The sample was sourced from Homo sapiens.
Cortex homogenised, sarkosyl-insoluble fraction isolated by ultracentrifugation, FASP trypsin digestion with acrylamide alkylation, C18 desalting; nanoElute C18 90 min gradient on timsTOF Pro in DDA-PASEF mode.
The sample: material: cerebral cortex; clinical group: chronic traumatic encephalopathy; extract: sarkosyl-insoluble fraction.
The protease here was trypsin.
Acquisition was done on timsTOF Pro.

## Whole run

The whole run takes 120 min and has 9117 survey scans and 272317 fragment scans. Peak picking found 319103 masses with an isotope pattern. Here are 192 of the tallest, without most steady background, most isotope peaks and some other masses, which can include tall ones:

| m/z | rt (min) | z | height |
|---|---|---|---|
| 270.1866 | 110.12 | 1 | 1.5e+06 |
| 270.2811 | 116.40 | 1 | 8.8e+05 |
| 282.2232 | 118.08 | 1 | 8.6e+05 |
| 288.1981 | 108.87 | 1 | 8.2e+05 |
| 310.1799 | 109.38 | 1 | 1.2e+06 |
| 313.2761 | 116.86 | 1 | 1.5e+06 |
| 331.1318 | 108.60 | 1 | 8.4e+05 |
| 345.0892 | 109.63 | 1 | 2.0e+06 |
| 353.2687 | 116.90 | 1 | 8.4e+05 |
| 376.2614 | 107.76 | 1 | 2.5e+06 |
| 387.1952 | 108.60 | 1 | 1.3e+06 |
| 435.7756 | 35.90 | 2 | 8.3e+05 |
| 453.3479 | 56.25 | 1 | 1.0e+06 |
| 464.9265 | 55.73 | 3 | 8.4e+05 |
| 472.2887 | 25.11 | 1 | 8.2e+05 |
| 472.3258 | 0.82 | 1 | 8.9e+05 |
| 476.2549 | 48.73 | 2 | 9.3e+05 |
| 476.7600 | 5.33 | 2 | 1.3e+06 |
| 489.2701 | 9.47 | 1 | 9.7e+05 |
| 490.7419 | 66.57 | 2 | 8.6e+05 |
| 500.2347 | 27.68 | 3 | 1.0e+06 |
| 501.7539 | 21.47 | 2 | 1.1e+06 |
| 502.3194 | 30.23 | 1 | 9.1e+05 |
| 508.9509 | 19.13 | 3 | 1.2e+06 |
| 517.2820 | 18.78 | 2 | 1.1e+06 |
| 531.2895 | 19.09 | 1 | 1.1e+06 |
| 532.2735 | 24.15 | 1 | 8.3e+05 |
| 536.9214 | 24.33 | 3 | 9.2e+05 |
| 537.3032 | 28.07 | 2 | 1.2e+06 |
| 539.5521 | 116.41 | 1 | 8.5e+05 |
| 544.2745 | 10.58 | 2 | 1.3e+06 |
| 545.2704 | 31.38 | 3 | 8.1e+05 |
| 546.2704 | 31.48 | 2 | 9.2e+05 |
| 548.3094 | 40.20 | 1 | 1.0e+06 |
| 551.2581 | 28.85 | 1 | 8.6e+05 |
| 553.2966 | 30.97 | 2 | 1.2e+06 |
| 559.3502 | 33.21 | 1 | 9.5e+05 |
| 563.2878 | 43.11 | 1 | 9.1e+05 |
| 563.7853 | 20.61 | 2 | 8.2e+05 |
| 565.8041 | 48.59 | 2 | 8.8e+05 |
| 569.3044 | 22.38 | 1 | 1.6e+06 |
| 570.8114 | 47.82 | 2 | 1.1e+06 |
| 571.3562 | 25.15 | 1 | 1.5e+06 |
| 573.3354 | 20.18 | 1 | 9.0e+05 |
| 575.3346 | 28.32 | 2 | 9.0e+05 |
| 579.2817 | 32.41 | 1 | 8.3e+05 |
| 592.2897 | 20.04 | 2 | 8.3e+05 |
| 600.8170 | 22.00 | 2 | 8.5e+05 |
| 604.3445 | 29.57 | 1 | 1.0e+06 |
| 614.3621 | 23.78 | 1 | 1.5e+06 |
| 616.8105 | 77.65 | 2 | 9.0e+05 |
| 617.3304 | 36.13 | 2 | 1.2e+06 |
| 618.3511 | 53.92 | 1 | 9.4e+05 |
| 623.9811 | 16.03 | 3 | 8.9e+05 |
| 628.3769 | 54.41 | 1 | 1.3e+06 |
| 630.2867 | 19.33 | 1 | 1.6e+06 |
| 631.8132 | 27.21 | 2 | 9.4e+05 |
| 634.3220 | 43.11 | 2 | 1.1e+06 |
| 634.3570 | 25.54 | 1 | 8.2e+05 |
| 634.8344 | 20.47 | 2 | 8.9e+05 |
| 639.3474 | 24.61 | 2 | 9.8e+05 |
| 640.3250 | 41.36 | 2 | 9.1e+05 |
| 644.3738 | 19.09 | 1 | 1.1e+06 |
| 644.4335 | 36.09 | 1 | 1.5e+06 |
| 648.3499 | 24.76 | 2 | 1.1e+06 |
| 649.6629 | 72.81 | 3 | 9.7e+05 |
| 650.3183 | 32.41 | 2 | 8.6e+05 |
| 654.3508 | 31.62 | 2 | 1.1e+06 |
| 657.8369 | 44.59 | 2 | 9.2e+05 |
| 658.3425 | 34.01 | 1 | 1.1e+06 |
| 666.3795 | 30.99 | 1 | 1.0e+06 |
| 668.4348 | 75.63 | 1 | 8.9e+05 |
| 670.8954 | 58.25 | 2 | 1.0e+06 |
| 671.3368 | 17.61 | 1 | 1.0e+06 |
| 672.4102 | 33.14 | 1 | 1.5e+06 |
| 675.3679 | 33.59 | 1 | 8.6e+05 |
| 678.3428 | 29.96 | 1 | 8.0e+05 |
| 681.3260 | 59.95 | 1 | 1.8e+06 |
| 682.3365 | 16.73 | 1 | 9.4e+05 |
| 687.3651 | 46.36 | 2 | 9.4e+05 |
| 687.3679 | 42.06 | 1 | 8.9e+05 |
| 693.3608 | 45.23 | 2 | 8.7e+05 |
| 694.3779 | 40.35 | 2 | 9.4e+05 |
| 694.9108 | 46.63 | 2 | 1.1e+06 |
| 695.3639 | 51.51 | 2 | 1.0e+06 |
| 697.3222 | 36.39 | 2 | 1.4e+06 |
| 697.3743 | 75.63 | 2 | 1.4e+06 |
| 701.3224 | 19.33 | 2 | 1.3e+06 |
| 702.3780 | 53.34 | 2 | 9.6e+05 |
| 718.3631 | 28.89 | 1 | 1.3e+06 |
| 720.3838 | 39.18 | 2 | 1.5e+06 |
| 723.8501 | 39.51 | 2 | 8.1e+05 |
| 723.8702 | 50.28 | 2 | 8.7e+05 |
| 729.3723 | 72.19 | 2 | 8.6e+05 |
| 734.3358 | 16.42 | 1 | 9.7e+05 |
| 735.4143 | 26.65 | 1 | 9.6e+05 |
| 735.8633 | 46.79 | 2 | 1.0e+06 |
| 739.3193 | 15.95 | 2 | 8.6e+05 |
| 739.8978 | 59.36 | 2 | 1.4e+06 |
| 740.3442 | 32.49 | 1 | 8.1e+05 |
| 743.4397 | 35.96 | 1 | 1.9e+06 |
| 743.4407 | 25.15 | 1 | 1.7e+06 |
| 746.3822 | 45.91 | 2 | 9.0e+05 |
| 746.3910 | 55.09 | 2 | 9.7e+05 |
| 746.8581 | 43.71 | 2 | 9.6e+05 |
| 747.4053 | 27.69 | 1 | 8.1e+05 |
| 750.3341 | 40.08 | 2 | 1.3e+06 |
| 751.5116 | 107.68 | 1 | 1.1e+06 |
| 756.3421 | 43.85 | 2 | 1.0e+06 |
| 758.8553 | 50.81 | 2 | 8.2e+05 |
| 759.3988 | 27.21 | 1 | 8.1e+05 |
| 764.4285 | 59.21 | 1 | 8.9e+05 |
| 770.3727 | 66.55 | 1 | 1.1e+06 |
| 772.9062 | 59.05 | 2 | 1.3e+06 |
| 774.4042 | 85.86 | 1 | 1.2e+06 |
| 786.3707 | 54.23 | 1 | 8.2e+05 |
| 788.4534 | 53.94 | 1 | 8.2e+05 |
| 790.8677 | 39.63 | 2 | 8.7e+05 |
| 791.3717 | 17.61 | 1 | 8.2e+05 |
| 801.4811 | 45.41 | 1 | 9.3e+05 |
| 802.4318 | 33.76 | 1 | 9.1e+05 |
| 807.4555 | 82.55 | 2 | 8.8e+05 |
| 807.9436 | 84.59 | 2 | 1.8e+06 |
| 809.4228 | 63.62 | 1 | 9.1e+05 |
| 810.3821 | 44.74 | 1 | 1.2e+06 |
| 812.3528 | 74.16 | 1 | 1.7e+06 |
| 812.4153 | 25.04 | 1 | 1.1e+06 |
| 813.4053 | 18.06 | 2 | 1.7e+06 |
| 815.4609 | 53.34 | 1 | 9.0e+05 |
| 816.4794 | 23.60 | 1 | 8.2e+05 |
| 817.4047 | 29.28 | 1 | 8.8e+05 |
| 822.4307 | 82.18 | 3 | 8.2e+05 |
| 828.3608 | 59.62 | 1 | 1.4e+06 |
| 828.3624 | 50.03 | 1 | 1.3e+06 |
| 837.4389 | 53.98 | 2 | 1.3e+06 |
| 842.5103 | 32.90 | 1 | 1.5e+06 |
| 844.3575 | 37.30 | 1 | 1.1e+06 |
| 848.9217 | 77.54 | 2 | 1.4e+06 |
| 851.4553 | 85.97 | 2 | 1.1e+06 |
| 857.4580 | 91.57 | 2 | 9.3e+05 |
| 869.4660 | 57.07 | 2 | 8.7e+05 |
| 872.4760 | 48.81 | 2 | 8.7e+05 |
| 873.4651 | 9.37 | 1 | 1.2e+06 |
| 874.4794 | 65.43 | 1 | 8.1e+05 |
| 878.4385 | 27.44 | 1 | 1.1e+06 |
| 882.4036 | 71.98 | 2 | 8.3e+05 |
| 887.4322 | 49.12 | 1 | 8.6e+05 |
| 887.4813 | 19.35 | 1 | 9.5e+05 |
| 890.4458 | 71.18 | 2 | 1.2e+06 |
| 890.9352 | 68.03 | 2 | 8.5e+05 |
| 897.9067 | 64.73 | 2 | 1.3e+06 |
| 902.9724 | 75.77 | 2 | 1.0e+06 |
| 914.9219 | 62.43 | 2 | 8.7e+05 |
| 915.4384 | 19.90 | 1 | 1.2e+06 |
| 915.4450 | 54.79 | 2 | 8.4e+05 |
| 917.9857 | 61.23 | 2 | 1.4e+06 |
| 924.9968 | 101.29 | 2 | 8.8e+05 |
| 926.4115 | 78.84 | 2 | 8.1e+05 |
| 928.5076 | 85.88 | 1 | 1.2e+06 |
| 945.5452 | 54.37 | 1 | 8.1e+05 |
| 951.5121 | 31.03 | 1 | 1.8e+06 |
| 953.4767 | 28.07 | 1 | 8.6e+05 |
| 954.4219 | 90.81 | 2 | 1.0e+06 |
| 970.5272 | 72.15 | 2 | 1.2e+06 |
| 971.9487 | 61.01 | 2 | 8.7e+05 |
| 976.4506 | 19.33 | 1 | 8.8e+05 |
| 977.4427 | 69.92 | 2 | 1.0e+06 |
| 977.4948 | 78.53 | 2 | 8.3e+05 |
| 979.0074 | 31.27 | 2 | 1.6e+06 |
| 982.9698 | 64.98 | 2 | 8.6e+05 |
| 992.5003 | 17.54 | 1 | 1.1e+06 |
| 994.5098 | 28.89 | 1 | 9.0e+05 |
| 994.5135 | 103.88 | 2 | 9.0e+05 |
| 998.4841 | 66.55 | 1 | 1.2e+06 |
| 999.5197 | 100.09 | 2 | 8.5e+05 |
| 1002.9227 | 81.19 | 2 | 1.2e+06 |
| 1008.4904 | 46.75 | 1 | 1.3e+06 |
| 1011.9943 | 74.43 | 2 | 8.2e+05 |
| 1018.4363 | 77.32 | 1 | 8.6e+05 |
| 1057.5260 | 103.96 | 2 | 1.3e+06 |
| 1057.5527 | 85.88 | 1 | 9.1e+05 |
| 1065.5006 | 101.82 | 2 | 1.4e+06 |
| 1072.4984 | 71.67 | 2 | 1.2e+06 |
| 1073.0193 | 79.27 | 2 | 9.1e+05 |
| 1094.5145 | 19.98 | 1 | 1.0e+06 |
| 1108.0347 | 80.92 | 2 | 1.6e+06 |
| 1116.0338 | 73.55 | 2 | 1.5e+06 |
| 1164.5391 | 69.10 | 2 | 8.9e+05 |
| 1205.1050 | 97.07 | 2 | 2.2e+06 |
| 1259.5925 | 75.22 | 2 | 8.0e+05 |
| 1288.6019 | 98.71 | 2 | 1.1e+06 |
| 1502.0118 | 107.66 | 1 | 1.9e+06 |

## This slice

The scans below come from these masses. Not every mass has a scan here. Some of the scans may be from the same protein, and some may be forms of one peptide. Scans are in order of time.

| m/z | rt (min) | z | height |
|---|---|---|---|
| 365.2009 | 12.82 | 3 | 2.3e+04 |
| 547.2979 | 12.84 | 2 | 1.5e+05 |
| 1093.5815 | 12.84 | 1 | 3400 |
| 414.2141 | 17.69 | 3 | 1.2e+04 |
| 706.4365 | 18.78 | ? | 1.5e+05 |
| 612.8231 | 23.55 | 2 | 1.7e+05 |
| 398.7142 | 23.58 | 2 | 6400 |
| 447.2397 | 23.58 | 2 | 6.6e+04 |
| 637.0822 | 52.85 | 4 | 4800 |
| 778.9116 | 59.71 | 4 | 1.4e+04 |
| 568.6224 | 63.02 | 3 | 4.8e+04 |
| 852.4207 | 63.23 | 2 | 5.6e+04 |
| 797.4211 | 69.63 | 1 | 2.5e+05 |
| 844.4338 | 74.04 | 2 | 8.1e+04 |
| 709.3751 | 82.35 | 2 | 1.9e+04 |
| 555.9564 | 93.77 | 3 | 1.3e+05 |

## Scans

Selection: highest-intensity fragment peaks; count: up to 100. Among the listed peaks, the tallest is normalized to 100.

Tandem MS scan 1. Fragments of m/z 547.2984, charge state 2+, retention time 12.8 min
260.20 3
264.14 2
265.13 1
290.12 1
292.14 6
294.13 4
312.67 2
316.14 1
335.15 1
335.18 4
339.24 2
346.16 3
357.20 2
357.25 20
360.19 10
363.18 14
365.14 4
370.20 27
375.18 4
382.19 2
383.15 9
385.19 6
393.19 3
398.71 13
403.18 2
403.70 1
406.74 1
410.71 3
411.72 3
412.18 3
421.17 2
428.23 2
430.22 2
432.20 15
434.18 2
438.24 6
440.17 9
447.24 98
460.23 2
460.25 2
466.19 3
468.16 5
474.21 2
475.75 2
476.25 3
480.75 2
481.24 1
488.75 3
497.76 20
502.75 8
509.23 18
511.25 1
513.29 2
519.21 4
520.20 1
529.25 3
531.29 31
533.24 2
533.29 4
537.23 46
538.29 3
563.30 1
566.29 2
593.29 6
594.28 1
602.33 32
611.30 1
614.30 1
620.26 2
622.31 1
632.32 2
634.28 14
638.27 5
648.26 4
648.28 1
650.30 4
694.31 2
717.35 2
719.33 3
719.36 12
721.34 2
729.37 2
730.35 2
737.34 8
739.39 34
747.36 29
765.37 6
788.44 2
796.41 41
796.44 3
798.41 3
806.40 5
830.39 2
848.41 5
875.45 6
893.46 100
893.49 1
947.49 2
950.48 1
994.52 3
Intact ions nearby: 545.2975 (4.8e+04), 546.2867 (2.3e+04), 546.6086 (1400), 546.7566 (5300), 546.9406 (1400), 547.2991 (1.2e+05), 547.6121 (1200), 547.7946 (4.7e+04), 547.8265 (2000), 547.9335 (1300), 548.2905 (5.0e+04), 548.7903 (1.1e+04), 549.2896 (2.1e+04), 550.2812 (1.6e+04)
Assignment: VTPGHAC(pam)PIK (99%)
Assignments:
260.20 y2 +IK
357.25 y3 +P
531.29 y4 +C(pam)
602.33 y5 +A
739.39 y6 +H
370.20 y6^2
796.41 y7 +G
398.71 y7^2
893.46 y8 +P
447.24 y8^2
994.52 y9 +T
497.76 y9^2
563.30 b6
737.34 b7 +C(pam)
947.49 b9 +PI
339.24 y3-18
513.29 y4-18
488.75 y9-18^2
719.33 b7-18
538.29 precursor-18^2
292.14 internal-PGH
363.18 internal-PGHA
383.15 internal-HAC(pam)
385.19 internal-C(pam)PI
393.19 internal-TPGH
440.17 internal-GHAC(pam)
537.23 internal-PGHAC(pam)
634.28 internal-PGHAC(pam)P

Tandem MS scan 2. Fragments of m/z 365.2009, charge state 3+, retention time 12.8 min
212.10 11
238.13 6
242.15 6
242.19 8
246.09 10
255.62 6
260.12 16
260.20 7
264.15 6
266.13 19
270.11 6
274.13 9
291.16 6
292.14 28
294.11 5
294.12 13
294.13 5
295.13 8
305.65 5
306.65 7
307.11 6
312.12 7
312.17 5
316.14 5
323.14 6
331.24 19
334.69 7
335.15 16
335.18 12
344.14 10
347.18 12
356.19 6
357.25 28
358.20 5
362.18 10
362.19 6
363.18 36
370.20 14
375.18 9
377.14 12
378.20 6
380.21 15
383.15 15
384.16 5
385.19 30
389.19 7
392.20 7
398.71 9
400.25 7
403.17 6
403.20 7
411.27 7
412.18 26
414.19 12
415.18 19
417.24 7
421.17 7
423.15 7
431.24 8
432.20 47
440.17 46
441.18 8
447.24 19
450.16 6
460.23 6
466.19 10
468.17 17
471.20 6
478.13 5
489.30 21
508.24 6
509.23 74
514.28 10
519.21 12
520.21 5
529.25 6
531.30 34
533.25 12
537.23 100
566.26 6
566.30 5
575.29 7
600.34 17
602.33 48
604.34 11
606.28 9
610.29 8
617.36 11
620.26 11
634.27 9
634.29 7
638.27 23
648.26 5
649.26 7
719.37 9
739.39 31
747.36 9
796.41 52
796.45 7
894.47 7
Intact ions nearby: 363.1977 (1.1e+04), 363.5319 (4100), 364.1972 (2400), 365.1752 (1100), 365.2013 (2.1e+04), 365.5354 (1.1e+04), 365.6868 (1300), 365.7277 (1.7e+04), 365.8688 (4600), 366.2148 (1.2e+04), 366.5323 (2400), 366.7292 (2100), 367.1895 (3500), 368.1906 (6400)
Same neutral mass as scan 1, at another charge and at about the same time. Shared peaks include scan 1's y3, y4, y5, y6, y6^2, y7, y7^2 and y8^2.
Assignment: VTPGHAC(pam)PIK (99%)
Assignments:
260.20 y2 +IK
357.25 y3 +P
531.30 y4 +C(pam)
602.33 y5 +A
739.39 y6 +H
370.20 y6^2
796.41 y7 +G
398.71 y7^2
447.24 y8^2 +P
514.28 y4-17

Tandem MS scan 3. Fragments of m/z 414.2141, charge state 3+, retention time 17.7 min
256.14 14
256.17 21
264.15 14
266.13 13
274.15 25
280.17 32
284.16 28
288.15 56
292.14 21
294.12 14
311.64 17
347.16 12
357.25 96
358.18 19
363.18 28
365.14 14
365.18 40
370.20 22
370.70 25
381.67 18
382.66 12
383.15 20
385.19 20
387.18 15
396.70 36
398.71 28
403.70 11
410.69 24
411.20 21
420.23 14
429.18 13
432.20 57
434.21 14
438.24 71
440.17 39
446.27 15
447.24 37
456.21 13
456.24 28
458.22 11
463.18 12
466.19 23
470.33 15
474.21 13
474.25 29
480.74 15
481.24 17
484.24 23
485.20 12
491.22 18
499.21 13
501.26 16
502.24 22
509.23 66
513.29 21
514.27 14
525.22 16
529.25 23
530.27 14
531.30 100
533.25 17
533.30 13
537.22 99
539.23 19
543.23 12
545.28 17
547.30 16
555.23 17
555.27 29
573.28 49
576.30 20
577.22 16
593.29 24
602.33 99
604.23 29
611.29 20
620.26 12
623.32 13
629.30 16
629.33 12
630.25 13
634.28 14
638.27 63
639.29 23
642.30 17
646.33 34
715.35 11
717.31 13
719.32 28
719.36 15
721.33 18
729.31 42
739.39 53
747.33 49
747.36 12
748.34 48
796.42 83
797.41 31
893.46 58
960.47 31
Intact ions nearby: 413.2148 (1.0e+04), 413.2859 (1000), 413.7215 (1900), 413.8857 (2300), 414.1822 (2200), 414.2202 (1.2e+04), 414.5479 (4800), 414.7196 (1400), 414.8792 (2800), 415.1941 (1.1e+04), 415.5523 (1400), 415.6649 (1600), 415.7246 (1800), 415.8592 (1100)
Against scan 1, the neutral mass is about 147.04 Da heavier. Shared peaks include that scan's y4, y5, y6, y6^2, y7, y7^2, y8 and y8^2.
Assignment: M(ox)VTPGHAC(pam)PIK (99%)
Assignments:
357.25 y3 +PIK
531.30 y4 +C(pam)
602.33 y5 +A
739.39 y6 +H
370.20 y6^2
796.42 y7 +G
398.71 y7^2
893.46 y8 +P
447.24 y8^2
491.22 b9^2
513.29 y4-18
514.27 y4-17
284.16 b3-64
438.24 b5-64
646.33 b7-64
266.13 internal-GHA
292.14 internal-PGH
363.18 internal-PGHA
383.15 internal-HAC(pam)
385.19 internal-C(pam)PI
440.17 internal-GHAC(pam)
537.22 internal-PGHAC(pam)
634.28 internal-PGHAC(pam)P

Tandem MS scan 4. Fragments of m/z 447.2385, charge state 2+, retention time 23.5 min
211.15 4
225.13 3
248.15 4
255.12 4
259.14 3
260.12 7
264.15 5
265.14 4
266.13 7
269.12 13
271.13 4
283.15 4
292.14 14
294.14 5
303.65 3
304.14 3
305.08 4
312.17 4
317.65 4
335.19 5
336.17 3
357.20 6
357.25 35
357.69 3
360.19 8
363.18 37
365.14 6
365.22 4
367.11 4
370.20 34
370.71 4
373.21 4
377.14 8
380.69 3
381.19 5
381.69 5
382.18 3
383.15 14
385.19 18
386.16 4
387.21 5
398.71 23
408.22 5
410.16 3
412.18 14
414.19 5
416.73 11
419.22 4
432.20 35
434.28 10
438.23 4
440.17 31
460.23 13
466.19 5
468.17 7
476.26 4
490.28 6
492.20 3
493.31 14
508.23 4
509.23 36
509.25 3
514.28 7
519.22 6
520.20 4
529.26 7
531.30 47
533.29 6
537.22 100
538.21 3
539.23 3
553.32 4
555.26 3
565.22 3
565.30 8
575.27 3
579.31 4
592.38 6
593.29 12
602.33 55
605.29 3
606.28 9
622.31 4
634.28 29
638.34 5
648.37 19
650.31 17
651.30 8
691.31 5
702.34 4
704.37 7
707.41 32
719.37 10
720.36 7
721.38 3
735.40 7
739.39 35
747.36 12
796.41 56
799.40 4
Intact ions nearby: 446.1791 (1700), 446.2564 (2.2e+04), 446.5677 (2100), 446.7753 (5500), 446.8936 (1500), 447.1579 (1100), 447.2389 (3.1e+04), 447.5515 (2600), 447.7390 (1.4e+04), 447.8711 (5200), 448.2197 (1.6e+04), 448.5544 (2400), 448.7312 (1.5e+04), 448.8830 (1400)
Compared with scan 2, this peptide measures about 200.12 Da lighter. The peaks in common include that scan's y3, y4, y5, y6, y6^2, y7 and y7^2.
Assignment: PGHAC(pam)PIK (99%)
Assignments:
357.25 y3 +PIK
531.30 y4 +C(pam)
602.33 y5 +A
739.39 y6 +H
370.20 y6^2
796.41 y7 +G
398.71 y7^2
292.14 b3 +PGH
363.18 b4 +A
537.22 b5 +C(pam)
269.12 b5^2
634.28 b6 +P
747.36 b7 +I
519.22 b5-18
264.15 a3
335.19 a4
509.23 a5
606.28 a6
719.37 a7
438.23 precursor-18^2
211.15 internal-PI
266.13 internal-GHA
383.15 internal-HAC(pam)
385.19 internal-C(pam)PI
440.17 internal-GHAC(pam)

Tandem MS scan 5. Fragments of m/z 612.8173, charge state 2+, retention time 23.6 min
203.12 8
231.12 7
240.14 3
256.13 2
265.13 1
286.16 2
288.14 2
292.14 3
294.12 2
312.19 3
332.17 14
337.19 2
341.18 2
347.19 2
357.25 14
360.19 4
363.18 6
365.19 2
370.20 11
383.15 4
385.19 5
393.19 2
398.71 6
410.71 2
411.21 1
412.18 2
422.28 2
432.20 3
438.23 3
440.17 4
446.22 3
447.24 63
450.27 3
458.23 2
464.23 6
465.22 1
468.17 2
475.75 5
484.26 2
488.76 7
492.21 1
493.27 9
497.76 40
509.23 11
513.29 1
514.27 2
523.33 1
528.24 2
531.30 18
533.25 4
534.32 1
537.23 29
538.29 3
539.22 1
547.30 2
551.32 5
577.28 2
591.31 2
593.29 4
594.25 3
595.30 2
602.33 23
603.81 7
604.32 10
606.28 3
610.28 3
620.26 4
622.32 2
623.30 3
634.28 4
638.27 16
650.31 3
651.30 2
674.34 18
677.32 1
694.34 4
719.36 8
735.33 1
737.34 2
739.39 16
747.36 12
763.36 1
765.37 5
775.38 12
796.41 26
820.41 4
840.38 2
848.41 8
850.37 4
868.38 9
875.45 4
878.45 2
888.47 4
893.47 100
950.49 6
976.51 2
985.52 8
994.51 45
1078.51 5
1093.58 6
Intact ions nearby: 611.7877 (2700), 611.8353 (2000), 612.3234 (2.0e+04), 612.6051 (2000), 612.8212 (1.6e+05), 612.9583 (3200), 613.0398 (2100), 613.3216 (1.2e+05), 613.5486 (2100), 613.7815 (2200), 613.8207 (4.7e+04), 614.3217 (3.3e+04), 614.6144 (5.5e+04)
Relative to scan 3, this peptide measures about 16.00 Da lighter. Shared peaks include scan 3's y4, y5, y6, y6^2, y7, y7^2, y8 and y8^2.
Assignment: MVTPGHAC(pam)PIK (99%)
Assignments:
357.25 y3 +PIK
531.30 y4 +C(pam)
602.33 y5 +A
739.39 y6 +H
370.20 y6^2
796.41 y7 +G
398.71 y7^2
893.47 y8 +P
447.24 y8^2
994.51 y9 +T
497.76 y9^2
1093.58 y10 +V
547.30 y10^2
231.12 b2 +MV
332.17 b3 +T
623.30 b6 +PGH
694.34 b7 +A
868.38 b8 +C(pam)
1078.51 b10 +PI
513.29 y4-18
514.27 y4-17
976.51 y9-18
488.76 y9-18^2
538.29 y10-18^2
411.21 b4-18
850.37 b8-18
203.12 a2
595.30 a6
840.38 a8
603.81 precursor-18^2
256.13 internal-TPG
292.14 internal-PGH
363.18 internal-PGHA
383.15 internal-HAC(pam)
385.19 internal-C(pam)PI
393.19 internal-TPGH
440.17 internal-GHAC(pam)
537.23 internal-PGHAC(pam)
634.28 internal-PGHAC(pam)P
604.32 precursor-18^2 iso1

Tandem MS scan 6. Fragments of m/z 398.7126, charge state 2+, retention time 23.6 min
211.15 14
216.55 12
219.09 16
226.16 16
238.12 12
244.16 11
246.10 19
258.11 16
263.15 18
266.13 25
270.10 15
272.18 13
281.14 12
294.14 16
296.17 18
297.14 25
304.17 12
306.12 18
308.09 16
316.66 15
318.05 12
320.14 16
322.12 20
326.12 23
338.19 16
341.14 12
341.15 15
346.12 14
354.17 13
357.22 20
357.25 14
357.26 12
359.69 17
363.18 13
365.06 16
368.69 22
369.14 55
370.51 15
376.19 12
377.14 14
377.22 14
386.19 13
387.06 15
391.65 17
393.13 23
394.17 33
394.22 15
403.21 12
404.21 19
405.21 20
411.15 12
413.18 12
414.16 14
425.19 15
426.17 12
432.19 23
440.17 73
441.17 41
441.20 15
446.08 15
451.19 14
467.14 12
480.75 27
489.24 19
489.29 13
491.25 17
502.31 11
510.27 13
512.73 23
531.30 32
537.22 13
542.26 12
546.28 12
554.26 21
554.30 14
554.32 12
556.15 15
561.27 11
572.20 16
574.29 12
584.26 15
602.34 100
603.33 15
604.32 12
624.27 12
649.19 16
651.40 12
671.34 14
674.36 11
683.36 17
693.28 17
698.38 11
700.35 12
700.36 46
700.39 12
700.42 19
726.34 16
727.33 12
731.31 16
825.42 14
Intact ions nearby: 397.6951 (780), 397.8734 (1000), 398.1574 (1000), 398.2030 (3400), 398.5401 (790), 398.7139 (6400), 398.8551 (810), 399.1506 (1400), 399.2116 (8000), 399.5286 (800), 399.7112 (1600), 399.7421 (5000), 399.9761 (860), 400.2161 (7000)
Assignment: no peptide assigned

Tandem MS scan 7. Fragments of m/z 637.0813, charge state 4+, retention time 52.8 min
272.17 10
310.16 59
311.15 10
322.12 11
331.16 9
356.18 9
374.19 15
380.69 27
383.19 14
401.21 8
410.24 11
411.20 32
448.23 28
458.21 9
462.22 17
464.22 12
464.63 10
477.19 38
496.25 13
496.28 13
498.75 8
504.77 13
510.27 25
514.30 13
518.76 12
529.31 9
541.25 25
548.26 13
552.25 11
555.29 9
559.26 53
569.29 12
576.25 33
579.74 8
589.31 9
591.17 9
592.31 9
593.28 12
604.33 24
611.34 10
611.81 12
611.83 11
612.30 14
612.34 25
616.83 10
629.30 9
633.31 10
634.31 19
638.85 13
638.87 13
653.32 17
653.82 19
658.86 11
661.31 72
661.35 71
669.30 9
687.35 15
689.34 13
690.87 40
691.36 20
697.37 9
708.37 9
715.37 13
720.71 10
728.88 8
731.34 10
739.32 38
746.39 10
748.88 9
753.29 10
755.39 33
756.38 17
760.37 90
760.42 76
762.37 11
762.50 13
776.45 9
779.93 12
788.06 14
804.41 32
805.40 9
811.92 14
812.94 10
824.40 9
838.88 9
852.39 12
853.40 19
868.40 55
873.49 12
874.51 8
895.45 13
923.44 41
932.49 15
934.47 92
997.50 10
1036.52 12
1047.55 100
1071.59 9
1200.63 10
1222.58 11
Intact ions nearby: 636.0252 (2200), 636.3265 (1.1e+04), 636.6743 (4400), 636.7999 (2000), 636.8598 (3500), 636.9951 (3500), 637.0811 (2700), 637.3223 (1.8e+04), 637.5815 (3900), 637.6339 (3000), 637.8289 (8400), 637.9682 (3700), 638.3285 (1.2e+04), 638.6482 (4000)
Assignment: ALSDHHVYLEGTLLKPNM(ox)VTPGH (95%); ALSDHHVYLEGTLLKP(ox)NMVTPGH (5%)
The doubt is over which residue is modified.
Assignments for the leading candidate:
310.16 y3 +PGH
411.20 y4 +T
510.27 y5 +V
868.40 y8 +PNM(ox)
498.75 y9^2 +K
555.29 y10^2 +L
611.83 y11^2 +L
690.87 y13^2 +GT
755.39 y14^2 +E
811.92 y15^2 +L
569.29 y20^4
661.31 b6
331.16 b6^2
760.37 b7 +V
380.69 b7^2
923.44 b8 +Y
462.22 b8^2
1036.52 b9 +L
518.76 b9^2
1222.58 b11 +EG
611.81 b11^2
592.31 b16^3
658.86 y13-64^2
746.39 y14-18^2
779.93 y15-64^2
934.47 y17-17^2
653.32 b12-18^2
633.31 a6
374.19 internal-HHV
477.19 internal-SDHH
559.26 internal-PNM(ox)VT
653.82 b12-18^2 iso1

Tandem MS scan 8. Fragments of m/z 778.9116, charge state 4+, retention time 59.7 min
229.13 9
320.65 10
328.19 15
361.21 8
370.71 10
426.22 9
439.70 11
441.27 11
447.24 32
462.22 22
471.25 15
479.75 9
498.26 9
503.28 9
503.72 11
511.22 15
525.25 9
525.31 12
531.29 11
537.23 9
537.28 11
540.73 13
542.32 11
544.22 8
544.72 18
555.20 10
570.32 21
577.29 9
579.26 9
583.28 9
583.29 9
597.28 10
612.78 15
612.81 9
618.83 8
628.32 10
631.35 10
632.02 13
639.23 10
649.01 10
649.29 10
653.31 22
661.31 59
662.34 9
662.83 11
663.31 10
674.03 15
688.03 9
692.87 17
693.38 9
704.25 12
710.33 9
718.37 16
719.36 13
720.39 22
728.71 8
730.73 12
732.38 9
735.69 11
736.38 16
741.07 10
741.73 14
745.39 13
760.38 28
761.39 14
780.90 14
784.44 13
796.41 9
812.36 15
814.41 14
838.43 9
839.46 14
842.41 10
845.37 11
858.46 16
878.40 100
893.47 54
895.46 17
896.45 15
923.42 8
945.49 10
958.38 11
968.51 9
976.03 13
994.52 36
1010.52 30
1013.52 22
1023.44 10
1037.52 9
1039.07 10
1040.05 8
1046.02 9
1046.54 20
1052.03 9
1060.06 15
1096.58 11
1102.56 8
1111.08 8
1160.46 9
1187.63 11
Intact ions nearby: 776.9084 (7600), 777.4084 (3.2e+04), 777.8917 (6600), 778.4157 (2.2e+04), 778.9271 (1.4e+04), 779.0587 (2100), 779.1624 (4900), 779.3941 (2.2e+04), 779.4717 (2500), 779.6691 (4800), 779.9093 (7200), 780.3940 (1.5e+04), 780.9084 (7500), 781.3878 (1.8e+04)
Compared with scan 5, this peptide measures about 1888.00 Da heavier. Shared peaks include scan 5's y4, y7, y8, y8^2 and y9.
Assignment: ALSDHHVYLEGTLLKPNMVTPGHAC(pam)PIK (90%)
Assignments:
531.29 y4
796.41 y7 +GHA
893.47 y8 +P
447.24 y8^2
994.52 y9 +T
612.81 y11^2 +MV
718.37 y13^2 +PN
1039.07 y19^2
730.73 y20^3 +L
661.31 b6
760.38 b7 +V
923.42 b8 +Y
462.22 b8^2
583.28 b10^2 +LE
839.46 b15^2
1010.52 b18^2 +PNM
674.03 b18^3
1060.06 b19^2 +V
1187.63 b22^2 +TPG
653.31 b12-18^2
732.38 a7

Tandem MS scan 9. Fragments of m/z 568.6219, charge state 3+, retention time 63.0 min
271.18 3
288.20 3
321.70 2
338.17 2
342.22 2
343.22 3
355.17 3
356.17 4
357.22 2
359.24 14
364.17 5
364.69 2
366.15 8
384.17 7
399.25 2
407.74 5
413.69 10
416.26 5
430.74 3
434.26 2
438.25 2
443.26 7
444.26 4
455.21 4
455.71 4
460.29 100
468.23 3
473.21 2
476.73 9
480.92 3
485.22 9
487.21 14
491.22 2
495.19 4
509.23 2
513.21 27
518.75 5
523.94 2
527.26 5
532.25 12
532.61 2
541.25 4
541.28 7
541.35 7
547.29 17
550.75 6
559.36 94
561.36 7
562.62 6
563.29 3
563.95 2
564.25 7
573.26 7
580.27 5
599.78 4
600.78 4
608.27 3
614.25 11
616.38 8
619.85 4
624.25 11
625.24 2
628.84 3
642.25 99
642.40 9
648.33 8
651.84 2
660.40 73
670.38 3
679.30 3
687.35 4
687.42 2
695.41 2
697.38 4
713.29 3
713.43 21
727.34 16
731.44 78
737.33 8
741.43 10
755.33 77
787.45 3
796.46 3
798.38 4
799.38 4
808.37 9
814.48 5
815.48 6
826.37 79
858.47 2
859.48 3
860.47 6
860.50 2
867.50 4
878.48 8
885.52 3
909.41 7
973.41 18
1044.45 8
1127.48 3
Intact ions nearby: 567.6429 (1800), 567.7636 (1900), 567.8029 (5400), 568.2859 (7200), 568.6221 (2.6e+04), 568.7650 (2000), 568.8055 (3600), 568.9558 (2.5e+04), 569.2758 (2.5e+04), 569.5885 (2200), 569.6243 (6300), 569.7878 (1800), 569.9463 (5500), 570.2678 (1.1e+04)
Assignment: YTPEEIAM(ox)ATVTALR plus a sodium ion in place of a proton (+21.982 Da), site not determined (90%)
Assignments:
288.20 y2 +LR
359.24 y3 +A
460.29 y4 +T
559.36 y5 +V
660.40 y6 +T
731.44 y7 +A
878.48 y8 +M(ox)
491.22 b4
642.25 b5 +E(na)
755.33 b6 +I
826.37 b7 +A
973.41 b8 +M(ox)
1044.45 b9 +A
271.18 y2-17
342.22 y3-17
443.26 y4-17
541.35 y5-18
642.40 y6-18
321.70 y6-18^2
713.43 y7-18
357.22 y7-18^2
814.48 y8-64
860.47 y8-18
430.74 y8-18^2
885.52 y9-64
473.21 b4-18
737.33 b6-18
808.37 b7-18
1127.48 b10-18
547.29 precursor-64^3
562.62 precursor-18^3

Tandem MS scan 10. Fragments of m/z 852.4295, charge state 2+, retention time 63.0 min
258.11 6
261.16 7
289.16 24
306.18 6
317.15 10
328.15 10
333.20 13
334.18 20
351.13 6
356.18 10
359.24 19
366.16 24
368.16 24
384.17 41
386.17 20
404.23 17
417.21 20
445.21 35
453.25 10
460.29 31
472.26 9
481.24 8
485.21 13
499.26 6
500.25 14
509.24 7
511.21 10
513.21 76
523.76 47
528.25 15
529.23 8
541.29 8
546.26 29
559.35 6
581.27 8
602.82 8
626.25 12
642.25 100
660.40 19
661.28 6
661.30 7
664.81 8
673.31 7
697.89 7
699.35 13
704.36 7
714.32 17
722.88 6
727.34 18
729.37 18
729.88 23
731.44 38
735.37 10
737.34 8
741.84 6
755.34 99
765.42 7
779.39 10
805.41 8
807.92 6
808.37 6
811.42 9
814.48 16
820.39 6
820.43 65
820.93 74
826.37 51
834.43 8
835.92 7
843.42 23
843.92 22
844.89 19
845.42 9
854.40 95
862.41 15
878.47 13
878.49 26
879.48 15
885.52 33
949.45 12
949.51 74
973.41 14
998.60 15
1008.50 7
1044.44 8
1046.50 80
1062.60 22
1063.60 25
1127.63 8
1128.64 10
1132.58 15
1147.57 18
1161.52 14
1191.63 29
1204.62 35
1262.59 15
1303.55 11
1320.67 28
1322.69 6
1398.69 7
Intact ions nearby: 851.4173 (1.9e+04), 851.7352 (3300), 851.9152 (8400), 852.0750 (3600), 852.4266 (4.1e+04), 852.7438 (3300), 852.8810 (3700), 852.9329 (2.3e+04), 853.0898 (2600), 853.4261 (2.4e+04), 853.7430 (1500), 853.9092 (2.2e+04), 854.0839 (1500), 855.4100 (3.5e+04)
Same neutral mass as scan 9, in a different charge state and at about the same time. A modification may sit on another residue here, which would move the fragments between the two sites. Recurring here: scan 9's b8, b9, y3, y4, y5, y6, y7 and y8.
Assignment: YTPEEIAM(ox)ATVTALR, carrying a sodium ion in place of a proton (+21.982 Da) at an undetermined site (90%)
Assignments:
359.24 y3 +ALR
460.29 y4 +T
559.35 y5 +V
660.40 y6 +T
731.44 y7 +A
878.49 y8 +M(ox)
949.51 y9 +A
1062.60 y10 +I
1191.63 y11 +E
755.34 b6
826.37 b7 +A
973.41 b8 +M(ox)
1044.44 b9 +A
814.48 y8-64
885.52 y9-64
998.60 y10-64
334.18 a3
820.43 precursor-64^2
843.42 precursor-18^2
843.92 precursor-17^2
820.93 precursor-64^2 iso1
1063.60 y10 iso1

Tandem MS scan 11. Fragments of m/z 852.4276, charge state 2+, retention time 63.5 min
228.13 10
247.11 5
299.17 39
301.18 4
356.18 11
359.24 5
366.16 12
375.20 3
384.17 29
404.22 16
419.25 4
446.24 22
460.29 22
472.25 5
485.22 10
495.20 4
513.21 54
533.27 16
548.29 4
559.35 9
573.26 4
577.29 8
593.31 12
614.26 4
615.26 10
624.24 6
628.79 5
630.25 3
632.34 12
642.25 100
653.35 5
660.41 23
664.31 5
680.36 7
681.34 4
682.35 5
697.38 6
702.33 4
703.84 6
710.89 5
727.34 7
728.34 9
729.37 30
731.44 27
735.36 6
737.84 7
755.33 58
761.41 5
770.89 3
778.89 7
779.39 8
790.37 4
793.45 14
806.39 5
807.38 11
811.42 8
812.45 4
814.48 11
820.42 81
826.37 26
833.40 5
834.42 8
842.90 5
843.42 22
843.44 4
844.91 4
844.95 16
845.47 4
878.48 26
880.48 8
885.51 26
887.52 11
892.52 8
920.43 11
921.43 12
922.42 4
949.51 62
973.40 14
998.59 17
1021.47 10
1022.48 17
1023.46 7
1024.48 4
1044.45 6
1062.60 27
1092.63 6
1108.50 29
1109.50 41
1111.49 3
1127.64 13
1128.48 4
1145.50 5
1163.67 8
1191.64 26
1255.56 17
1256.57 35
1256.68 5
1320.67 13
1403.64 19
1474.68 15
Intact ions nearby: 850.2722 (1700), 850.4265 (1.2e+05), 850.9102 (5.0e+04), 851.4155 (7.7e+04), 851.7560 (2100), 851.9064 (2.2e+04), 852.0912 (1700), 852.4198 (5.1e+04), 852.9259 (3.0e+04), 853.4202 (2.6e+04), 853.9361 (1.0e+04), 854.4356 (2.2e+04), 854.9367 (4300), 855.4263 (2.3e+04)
The same neutral mass as scan 9, at another charge and at about the same time. A modification may sit on another residue here, which would move the fragments between the two sites. The peaks in common include that scan's b7, b8, y3, y4, y5, y6, y7 and y8.
Assignment: YTPEEIAM(ox)ATVTALR with a sodium ion in place of a proton (+21.982 Da) (unlocalised) (90%)
Assignments:
359.24 y3 +ALR
460.29 y4 +T
559.35 y5 +V
660.41 y6 +T
731.44 y7 +A
878.48 y8 +M(ox)
949.51 y9 +A
1062.60 y10 +I
1191.64 y11 +E
770.89 y14^2 +TPE(na)
755.33 b6
826.37 b7 +A
973.40 b8 +M(ox)
1145.50 b10 +AT
814.48 y8-64
885.51 y9-64
1127.64 y11-64
247.11 b2-18
820.42 precursor-64^2
843.42 precursor-18^2

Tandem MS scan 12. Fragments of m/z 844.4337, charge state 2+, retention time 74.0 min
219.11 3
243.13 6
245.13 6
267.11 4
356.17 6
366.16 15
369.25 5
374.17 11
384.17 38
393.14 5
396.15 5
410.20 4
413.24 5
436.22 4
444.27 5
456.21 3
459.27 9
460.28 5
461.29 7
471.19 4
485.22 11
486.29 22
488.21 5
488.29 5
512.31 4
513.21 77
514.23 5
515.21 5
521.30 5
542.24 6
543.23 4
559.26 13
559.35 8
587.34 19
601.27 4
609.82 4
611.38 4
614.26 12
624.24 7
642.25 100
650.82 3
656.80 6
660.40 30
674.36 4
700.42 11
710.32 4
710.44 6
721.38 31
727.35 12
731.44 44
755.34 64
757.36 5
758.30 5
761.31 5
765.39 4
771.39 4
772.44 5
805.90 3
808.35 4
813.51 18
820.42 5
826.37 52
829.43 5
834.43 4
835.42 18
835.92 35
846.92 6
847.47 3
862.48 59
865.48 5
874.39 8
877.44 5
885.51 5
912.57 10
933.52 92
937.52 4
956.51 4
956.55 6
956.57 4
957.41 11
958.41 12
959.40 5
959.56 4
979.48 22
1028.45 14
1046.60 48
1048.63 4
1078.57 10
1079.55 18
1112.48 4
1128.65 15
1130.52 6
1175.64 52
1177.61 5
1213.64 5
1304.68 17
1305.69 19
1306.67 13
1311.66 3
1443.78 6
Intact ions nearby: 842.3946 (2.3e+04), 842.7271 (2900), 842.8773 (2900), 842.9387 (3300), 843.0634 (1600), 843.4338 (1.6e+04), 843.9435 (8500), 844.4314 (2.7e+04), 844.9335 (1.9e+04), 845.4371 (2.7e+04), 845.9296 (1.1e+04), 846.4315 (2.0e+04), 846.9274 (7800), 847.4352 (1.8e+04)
Compared with scan 11, this peptide measures about 15.99 Da lighter. The peaks in common include that scan's y4, y5, y6 and y7. Moved by the same mass: scan 11's y8 to 862.48, y9 to 933.52, y10 to 1046.60, y11 to 1175.64.
Assignment: YTPEEIAMATVTALR with a sodium ion in place of a proton (+21.982 Da) (unlocalised) (90%)
Assignments:
460.28 y4
559.35 y5 +V
660.40 y6 +T
731.44 y7 +A
862.48 y8 +M
933.52 y9 +A
1046.60 y10 +I
1175.64 y11 +E
1028.45 b9
808.35 b7-18
835.42 precursor-18^2
835.92 precursor-18^2 iso1

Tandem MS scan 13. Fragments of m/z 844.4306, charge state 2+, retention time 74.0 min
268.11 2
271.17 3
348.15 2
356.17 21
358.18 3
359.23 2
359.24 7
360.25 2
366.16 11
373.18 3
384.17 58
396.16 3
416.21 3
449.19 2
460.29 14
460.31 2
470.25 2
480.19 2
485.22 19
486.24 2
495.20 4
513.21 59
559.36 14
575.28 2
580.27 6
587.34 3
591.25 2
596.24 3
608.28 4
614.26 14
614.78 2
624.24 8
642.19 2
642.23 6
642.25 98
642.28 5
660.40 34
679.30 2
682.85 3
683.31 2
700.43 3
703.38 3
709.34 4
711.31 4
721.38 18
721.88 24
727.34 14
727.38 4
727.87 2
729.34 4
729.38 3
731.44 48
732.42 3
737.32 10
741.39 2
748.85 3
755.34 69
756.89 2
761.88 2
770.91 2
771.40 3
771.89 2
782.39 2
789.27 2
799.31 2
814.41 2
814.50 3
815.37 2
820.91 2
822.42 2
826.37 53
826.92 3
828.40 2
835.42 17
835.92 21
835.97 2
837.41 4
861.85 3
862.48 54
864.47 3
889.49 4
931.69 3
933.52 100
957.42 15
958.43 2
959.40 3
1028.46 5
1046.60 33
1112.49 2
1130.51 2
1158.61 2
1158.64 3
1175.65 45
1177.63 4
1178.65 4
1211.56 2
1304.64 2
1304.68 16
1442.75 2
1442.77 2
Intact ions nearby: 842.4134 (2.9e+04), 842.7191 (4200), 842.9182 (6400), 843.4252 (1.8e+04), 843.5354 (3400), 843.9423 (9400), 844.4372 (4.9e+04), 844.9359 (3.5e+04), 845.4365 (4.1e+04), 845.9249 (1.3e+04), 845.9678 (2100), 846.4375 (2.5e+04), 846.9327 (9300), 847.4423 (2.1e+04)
The same precursor as scan 12 and at about the same time. Shared peaks include scan 12's y4, y5, y6, y7, y8, y9, y10 and y11.
Assignment: YTPEEIAMATVTALR, carrying a sodium ion in place of a proton (+21.982 Da) at an undetermined site (90%)
Assignments:
359.24 y3 +ALR
460.29 y4 +T
559.36 y5 +V
660.40 y6 +T
731.44 y7 +A
862.48 y8 +M
933.52 y9 +A
1046.60 y10 +I
1175.65 y11 +E
642.23 b5
826.37 b7 +IA
271.17 y2-17
1158.61 y11-17
737.32 b6-18
835.42 precursor-18^2
835.92 precursor-17^2

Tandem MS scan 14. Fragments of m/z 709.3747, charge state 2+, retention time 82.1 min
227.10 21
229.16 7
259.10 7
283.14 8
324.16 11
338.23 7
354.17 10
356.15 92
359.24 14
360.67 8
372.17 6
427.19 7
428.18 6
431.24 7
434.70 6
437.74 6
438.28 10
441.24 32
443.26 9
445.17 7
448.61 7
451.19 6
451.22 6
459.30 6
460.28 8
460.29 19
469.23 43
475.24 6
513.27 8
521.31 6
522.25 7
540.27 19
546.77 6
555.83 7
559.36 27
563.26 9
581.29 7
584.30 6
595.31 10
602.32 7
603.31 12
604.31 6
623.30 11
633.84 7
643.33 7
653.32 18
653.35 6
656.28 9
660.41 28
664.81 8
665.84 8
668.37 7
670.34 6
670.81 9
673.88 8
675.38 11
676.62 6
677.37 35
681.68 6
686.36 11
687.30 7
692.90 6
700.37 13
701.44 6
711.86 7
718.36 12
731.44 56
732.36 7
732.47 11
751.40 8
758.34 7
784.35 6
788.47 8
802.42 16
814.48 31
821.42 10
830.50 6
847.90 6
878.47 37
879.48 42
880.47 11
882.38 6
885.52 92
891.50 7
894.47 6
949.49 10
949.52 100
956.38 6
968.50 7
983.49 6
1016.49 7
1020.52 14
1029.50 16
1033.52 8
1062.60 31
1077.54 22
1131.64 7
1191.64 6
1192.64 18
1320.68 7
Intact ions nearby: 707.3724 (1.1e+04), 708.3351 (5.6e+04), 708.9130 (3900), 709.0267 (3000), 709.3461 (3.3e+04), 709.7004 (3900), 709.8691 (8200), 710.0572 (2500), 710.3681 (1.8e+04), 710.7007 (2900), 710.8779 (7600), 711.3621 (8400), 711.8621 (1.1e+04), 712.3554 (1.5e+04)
Against scan 11, the neutral mass is about 286.11 Da lighter. The peaks in common include that scan's y4, y5, y6, y7, y8, y9, y10 and y11. Shifted by that mass: scan 11's b6 to 469.23 (b4 here), b7 to 540.27 (b5 here), b8 to 687.30 (b6 here).
Assignment: PEEIAM(ox)ATVTALR (99%)
Assignments:
359.24 y3 +ALR
460.29 y4 +T
559.36 y5 +V
660.41 y6 +T
731.44 y7 +A
878.47 y8 +M(ox)
949.52 y9 +A
1062.60 y10 +I
1191.64 y11 +E
1320.68 y12 +E
227.10 b2 +PE
356.15 b3 +E
469.23 b4 +I
540.27 b5 +A
687.30 b6 +M(ox)
758.34 b7 +A
443.26 y4-17
814.48 y8-64
885.52 y9-64
451.22 b4-18
522.25 b5-18
623.30 b6-64
441.24 a4
677.37 precursor-64^2
700.37 precursor-18^2

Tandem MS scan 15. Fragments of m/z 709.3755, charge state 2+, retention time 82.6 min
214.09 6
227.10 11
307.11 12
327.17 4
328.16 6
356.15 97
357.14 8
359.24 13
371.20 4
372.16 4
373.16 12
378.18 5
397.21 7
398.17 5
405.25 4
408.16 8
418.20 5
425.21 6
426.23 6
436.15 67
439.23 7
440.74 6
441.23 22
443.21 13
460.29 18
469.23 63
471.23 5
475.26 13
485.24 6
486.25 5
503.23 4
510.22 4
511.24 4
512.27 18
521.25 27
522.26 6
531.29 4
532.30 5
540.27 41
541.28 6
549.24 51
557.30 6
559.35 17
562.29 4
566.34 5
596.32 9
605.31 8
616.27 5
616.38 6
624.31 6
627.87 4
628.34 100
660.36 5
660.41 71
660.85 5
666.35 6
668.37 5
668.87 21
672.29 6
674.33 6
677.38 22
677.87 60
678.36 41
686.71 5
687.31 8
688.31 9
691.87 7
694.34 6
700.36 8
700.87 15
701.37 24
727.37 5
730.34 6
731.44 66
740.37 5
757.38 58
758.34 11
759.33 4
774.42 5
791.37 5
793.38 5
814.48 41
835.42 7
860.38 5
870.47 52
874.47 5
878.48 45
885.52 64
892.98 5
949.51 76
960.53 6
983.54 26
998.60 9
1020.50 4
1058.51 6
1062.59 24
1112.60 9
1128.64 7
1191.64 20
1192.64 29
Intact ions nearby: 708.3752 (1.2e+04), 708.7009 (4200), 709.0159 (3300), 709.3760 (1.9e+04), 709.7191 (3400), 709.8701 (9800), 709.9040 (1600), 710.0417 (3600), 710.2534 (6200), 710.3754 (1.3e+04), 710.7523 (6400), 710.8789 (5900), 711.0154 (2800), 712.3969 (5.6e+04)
Same precursor as scan 14 and at about the same time. Shared peaks include that scan's y4, y5, y6, y7, y8, y9, y10 and y11.
Assignment: PEEIAM(ox)ATVTALR (99%)
Assignments:
359.24 y3 +ALR
460.29 y4 +T
559.35 y5 +V
660.41 y6 +T
731.44 y7 +A
878.48 y8 +M(ox)
949.51 y9 +A
475.26 y9^2
1062.59 y10 +I
1191.64 y11 +E
596.32 y11^2
660.85 y12^2 +E
227.10 b2 +PE
356.15 b3 +E
469.23 b4 +I
540.27 b5 +A
687.31 b6 +M(ox)
758.34 b7 +A
814.48 y8-64
885.52 y9-64
998.60 y10-64
522.26 b5-18
694.34 b7-64
328.16 a3
441.23 a4
512.27 a5
677.38 precursor-64^2
700.36 precursor-18^2
700.87 precursor-17^2
701.37 precursor-17^2 iso1
1192.64 y11 iso1

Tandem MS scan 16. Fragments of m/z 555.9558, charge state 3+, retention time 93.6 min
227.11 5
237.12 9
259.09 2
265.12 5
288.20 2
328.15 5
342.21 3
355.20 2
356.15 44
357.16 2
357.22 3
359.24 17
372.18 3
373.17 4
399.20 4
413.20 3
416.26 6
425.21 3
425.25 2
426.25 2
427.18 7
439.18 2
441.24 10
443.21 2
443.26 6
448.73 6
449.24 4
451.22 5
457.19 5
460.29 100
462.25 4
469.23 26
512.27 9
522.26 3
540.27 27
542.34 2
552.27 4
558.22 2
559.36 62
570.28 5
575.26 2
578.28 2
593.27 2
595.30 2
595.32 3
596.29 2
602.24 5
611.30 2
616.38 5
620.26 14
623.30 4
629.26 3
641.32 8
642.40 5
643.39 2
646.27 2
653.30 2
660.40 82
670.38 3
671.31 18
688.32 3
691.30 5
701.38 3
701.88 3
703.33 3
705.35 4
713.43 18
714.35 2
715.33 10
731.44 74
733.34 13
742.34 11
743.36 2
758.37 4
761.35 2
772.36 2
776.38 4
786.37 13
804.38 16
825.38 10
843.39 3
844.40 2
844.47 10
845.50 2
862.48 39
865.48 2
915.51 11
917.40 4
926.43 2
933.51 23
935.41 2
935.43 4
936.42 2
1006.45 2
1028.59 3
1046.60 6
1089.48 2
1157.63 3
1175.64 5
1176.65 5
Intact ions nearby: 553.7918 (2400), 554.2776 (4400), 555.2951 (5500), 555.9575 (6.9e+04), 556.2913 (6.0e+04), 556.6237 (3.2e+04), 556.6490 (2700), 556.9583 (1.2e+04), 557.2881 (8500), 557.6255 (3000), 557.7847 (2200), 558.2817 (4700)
Against scan 13, this peptide measures about 22.00 Da lighter. The peaks in common include scan 13's y4, y5, y6, y7, y8, y9, y10 and y11. Shifted by that mass: scan 13's b7 to 804.38.
Assignment: YTPEEIAMATVTALR (99%)
Assignments:
288.20 y2 +LR
359.24 y3 +A
460.29 y4 +T
559.36 y5 +V
660.40 y6 +T
731.44 y7 +A
862.48 y8 +M
933.51 y9 +A
1046.60 y10 +I
1175.64 y11 +E
701.38 y13^2 +PE
265.12 b2 +YT
620.26 b5 +PEE
733.34 b6 +I
804.38 b7 +A
935.43 b8 +M
1006.45 b9 +A
342.21 y3-17
443.26 y4-17
542.34 y5-17
642.40 y6-18
713.43 y7-18
357.22 y7-18^2
844.47 y8-18
915.51 y9-18
1028.59 y10-18
1157.63 y11-18
602.24 b5-18
715.33 b6-18
786.37 b7-18
917.40 b8-18
1089.48 b10-18
237.12 a2
705.35 a6
776.38 a7
259.09 internal-EE
328.15 internal-TPE
356.15 internal-PEE
372.18 internal-EEI
443.21 internal-EEIA
457.19 internal-TPEE
469.23 internal-PEEI
540.27 internal-PEEIA
671.31 internal-PEEIAM
701.88 y13^2 iso1
1176.65 y11 iso1

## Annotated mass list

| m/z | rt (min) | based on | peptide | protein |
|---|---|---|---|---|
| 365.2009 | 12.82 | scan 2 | VTPGHAC(pam)PIK | ALDOC |
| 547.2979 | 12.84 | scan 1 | VTPGHAC(pam)PIK | ALDOC |
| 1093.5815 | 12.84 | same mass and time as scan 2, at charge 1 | VTPGHAC(pam)PIK | ALDOC |
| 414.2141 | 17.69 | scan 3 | M(ox)VTPGHAC(pam)PIK | ALDOC |
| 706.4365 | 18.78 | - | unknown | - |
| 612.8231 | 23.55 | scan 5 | MVTPGHAC(pam)PIK | ALDOC |
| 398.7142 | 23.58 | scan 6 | unknown | - |
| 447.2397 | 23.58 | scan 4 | PGHAC(pam)PIK | ALDOC |
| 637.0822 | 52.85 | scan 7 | ALSDHHVYLEGTLLKPNM(ox)VTPGH (site uncertain) | ALDOC |
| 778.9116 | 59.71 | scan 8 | ALSDHHVYLEGTLLKPNMVTPGHAC(pam)PIK | ALDOC |
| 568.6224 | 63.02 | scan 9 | YTPEEIAM(ox)ATVTALR with a sodium ion in place of a proton (+21.982 Da); the site is not settled | ALDOC |
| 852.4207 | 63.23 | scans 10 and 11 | YTPEEIAM(ox)ATVTALR plus a sodium ion in place of a proton (+21.982 Da), site not determined | ALDOC |
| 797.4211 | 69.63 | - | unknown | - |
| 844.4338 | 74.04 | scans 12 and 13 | YTPEEIAMATVTALR + a sodium ion in place of a proton (+21.982 Da) (site open) | ALDOC |
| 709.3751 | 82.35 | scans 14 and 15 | PEEIAM(ox)ATVTALR | ALDOC |
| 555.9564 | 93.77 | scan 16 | YTPEEIAMATVTALR | ALDOC |

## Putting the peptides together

- Scans 1, 2, 3, 4, 5, 7, 8, 9, 10, 11, 12, 13, 14, 15 and 16: 7 peptides of Fructose-bisphosphate aldolase C (ALDOC, P09972). These scans cover residues 216-258 of its 364 residues.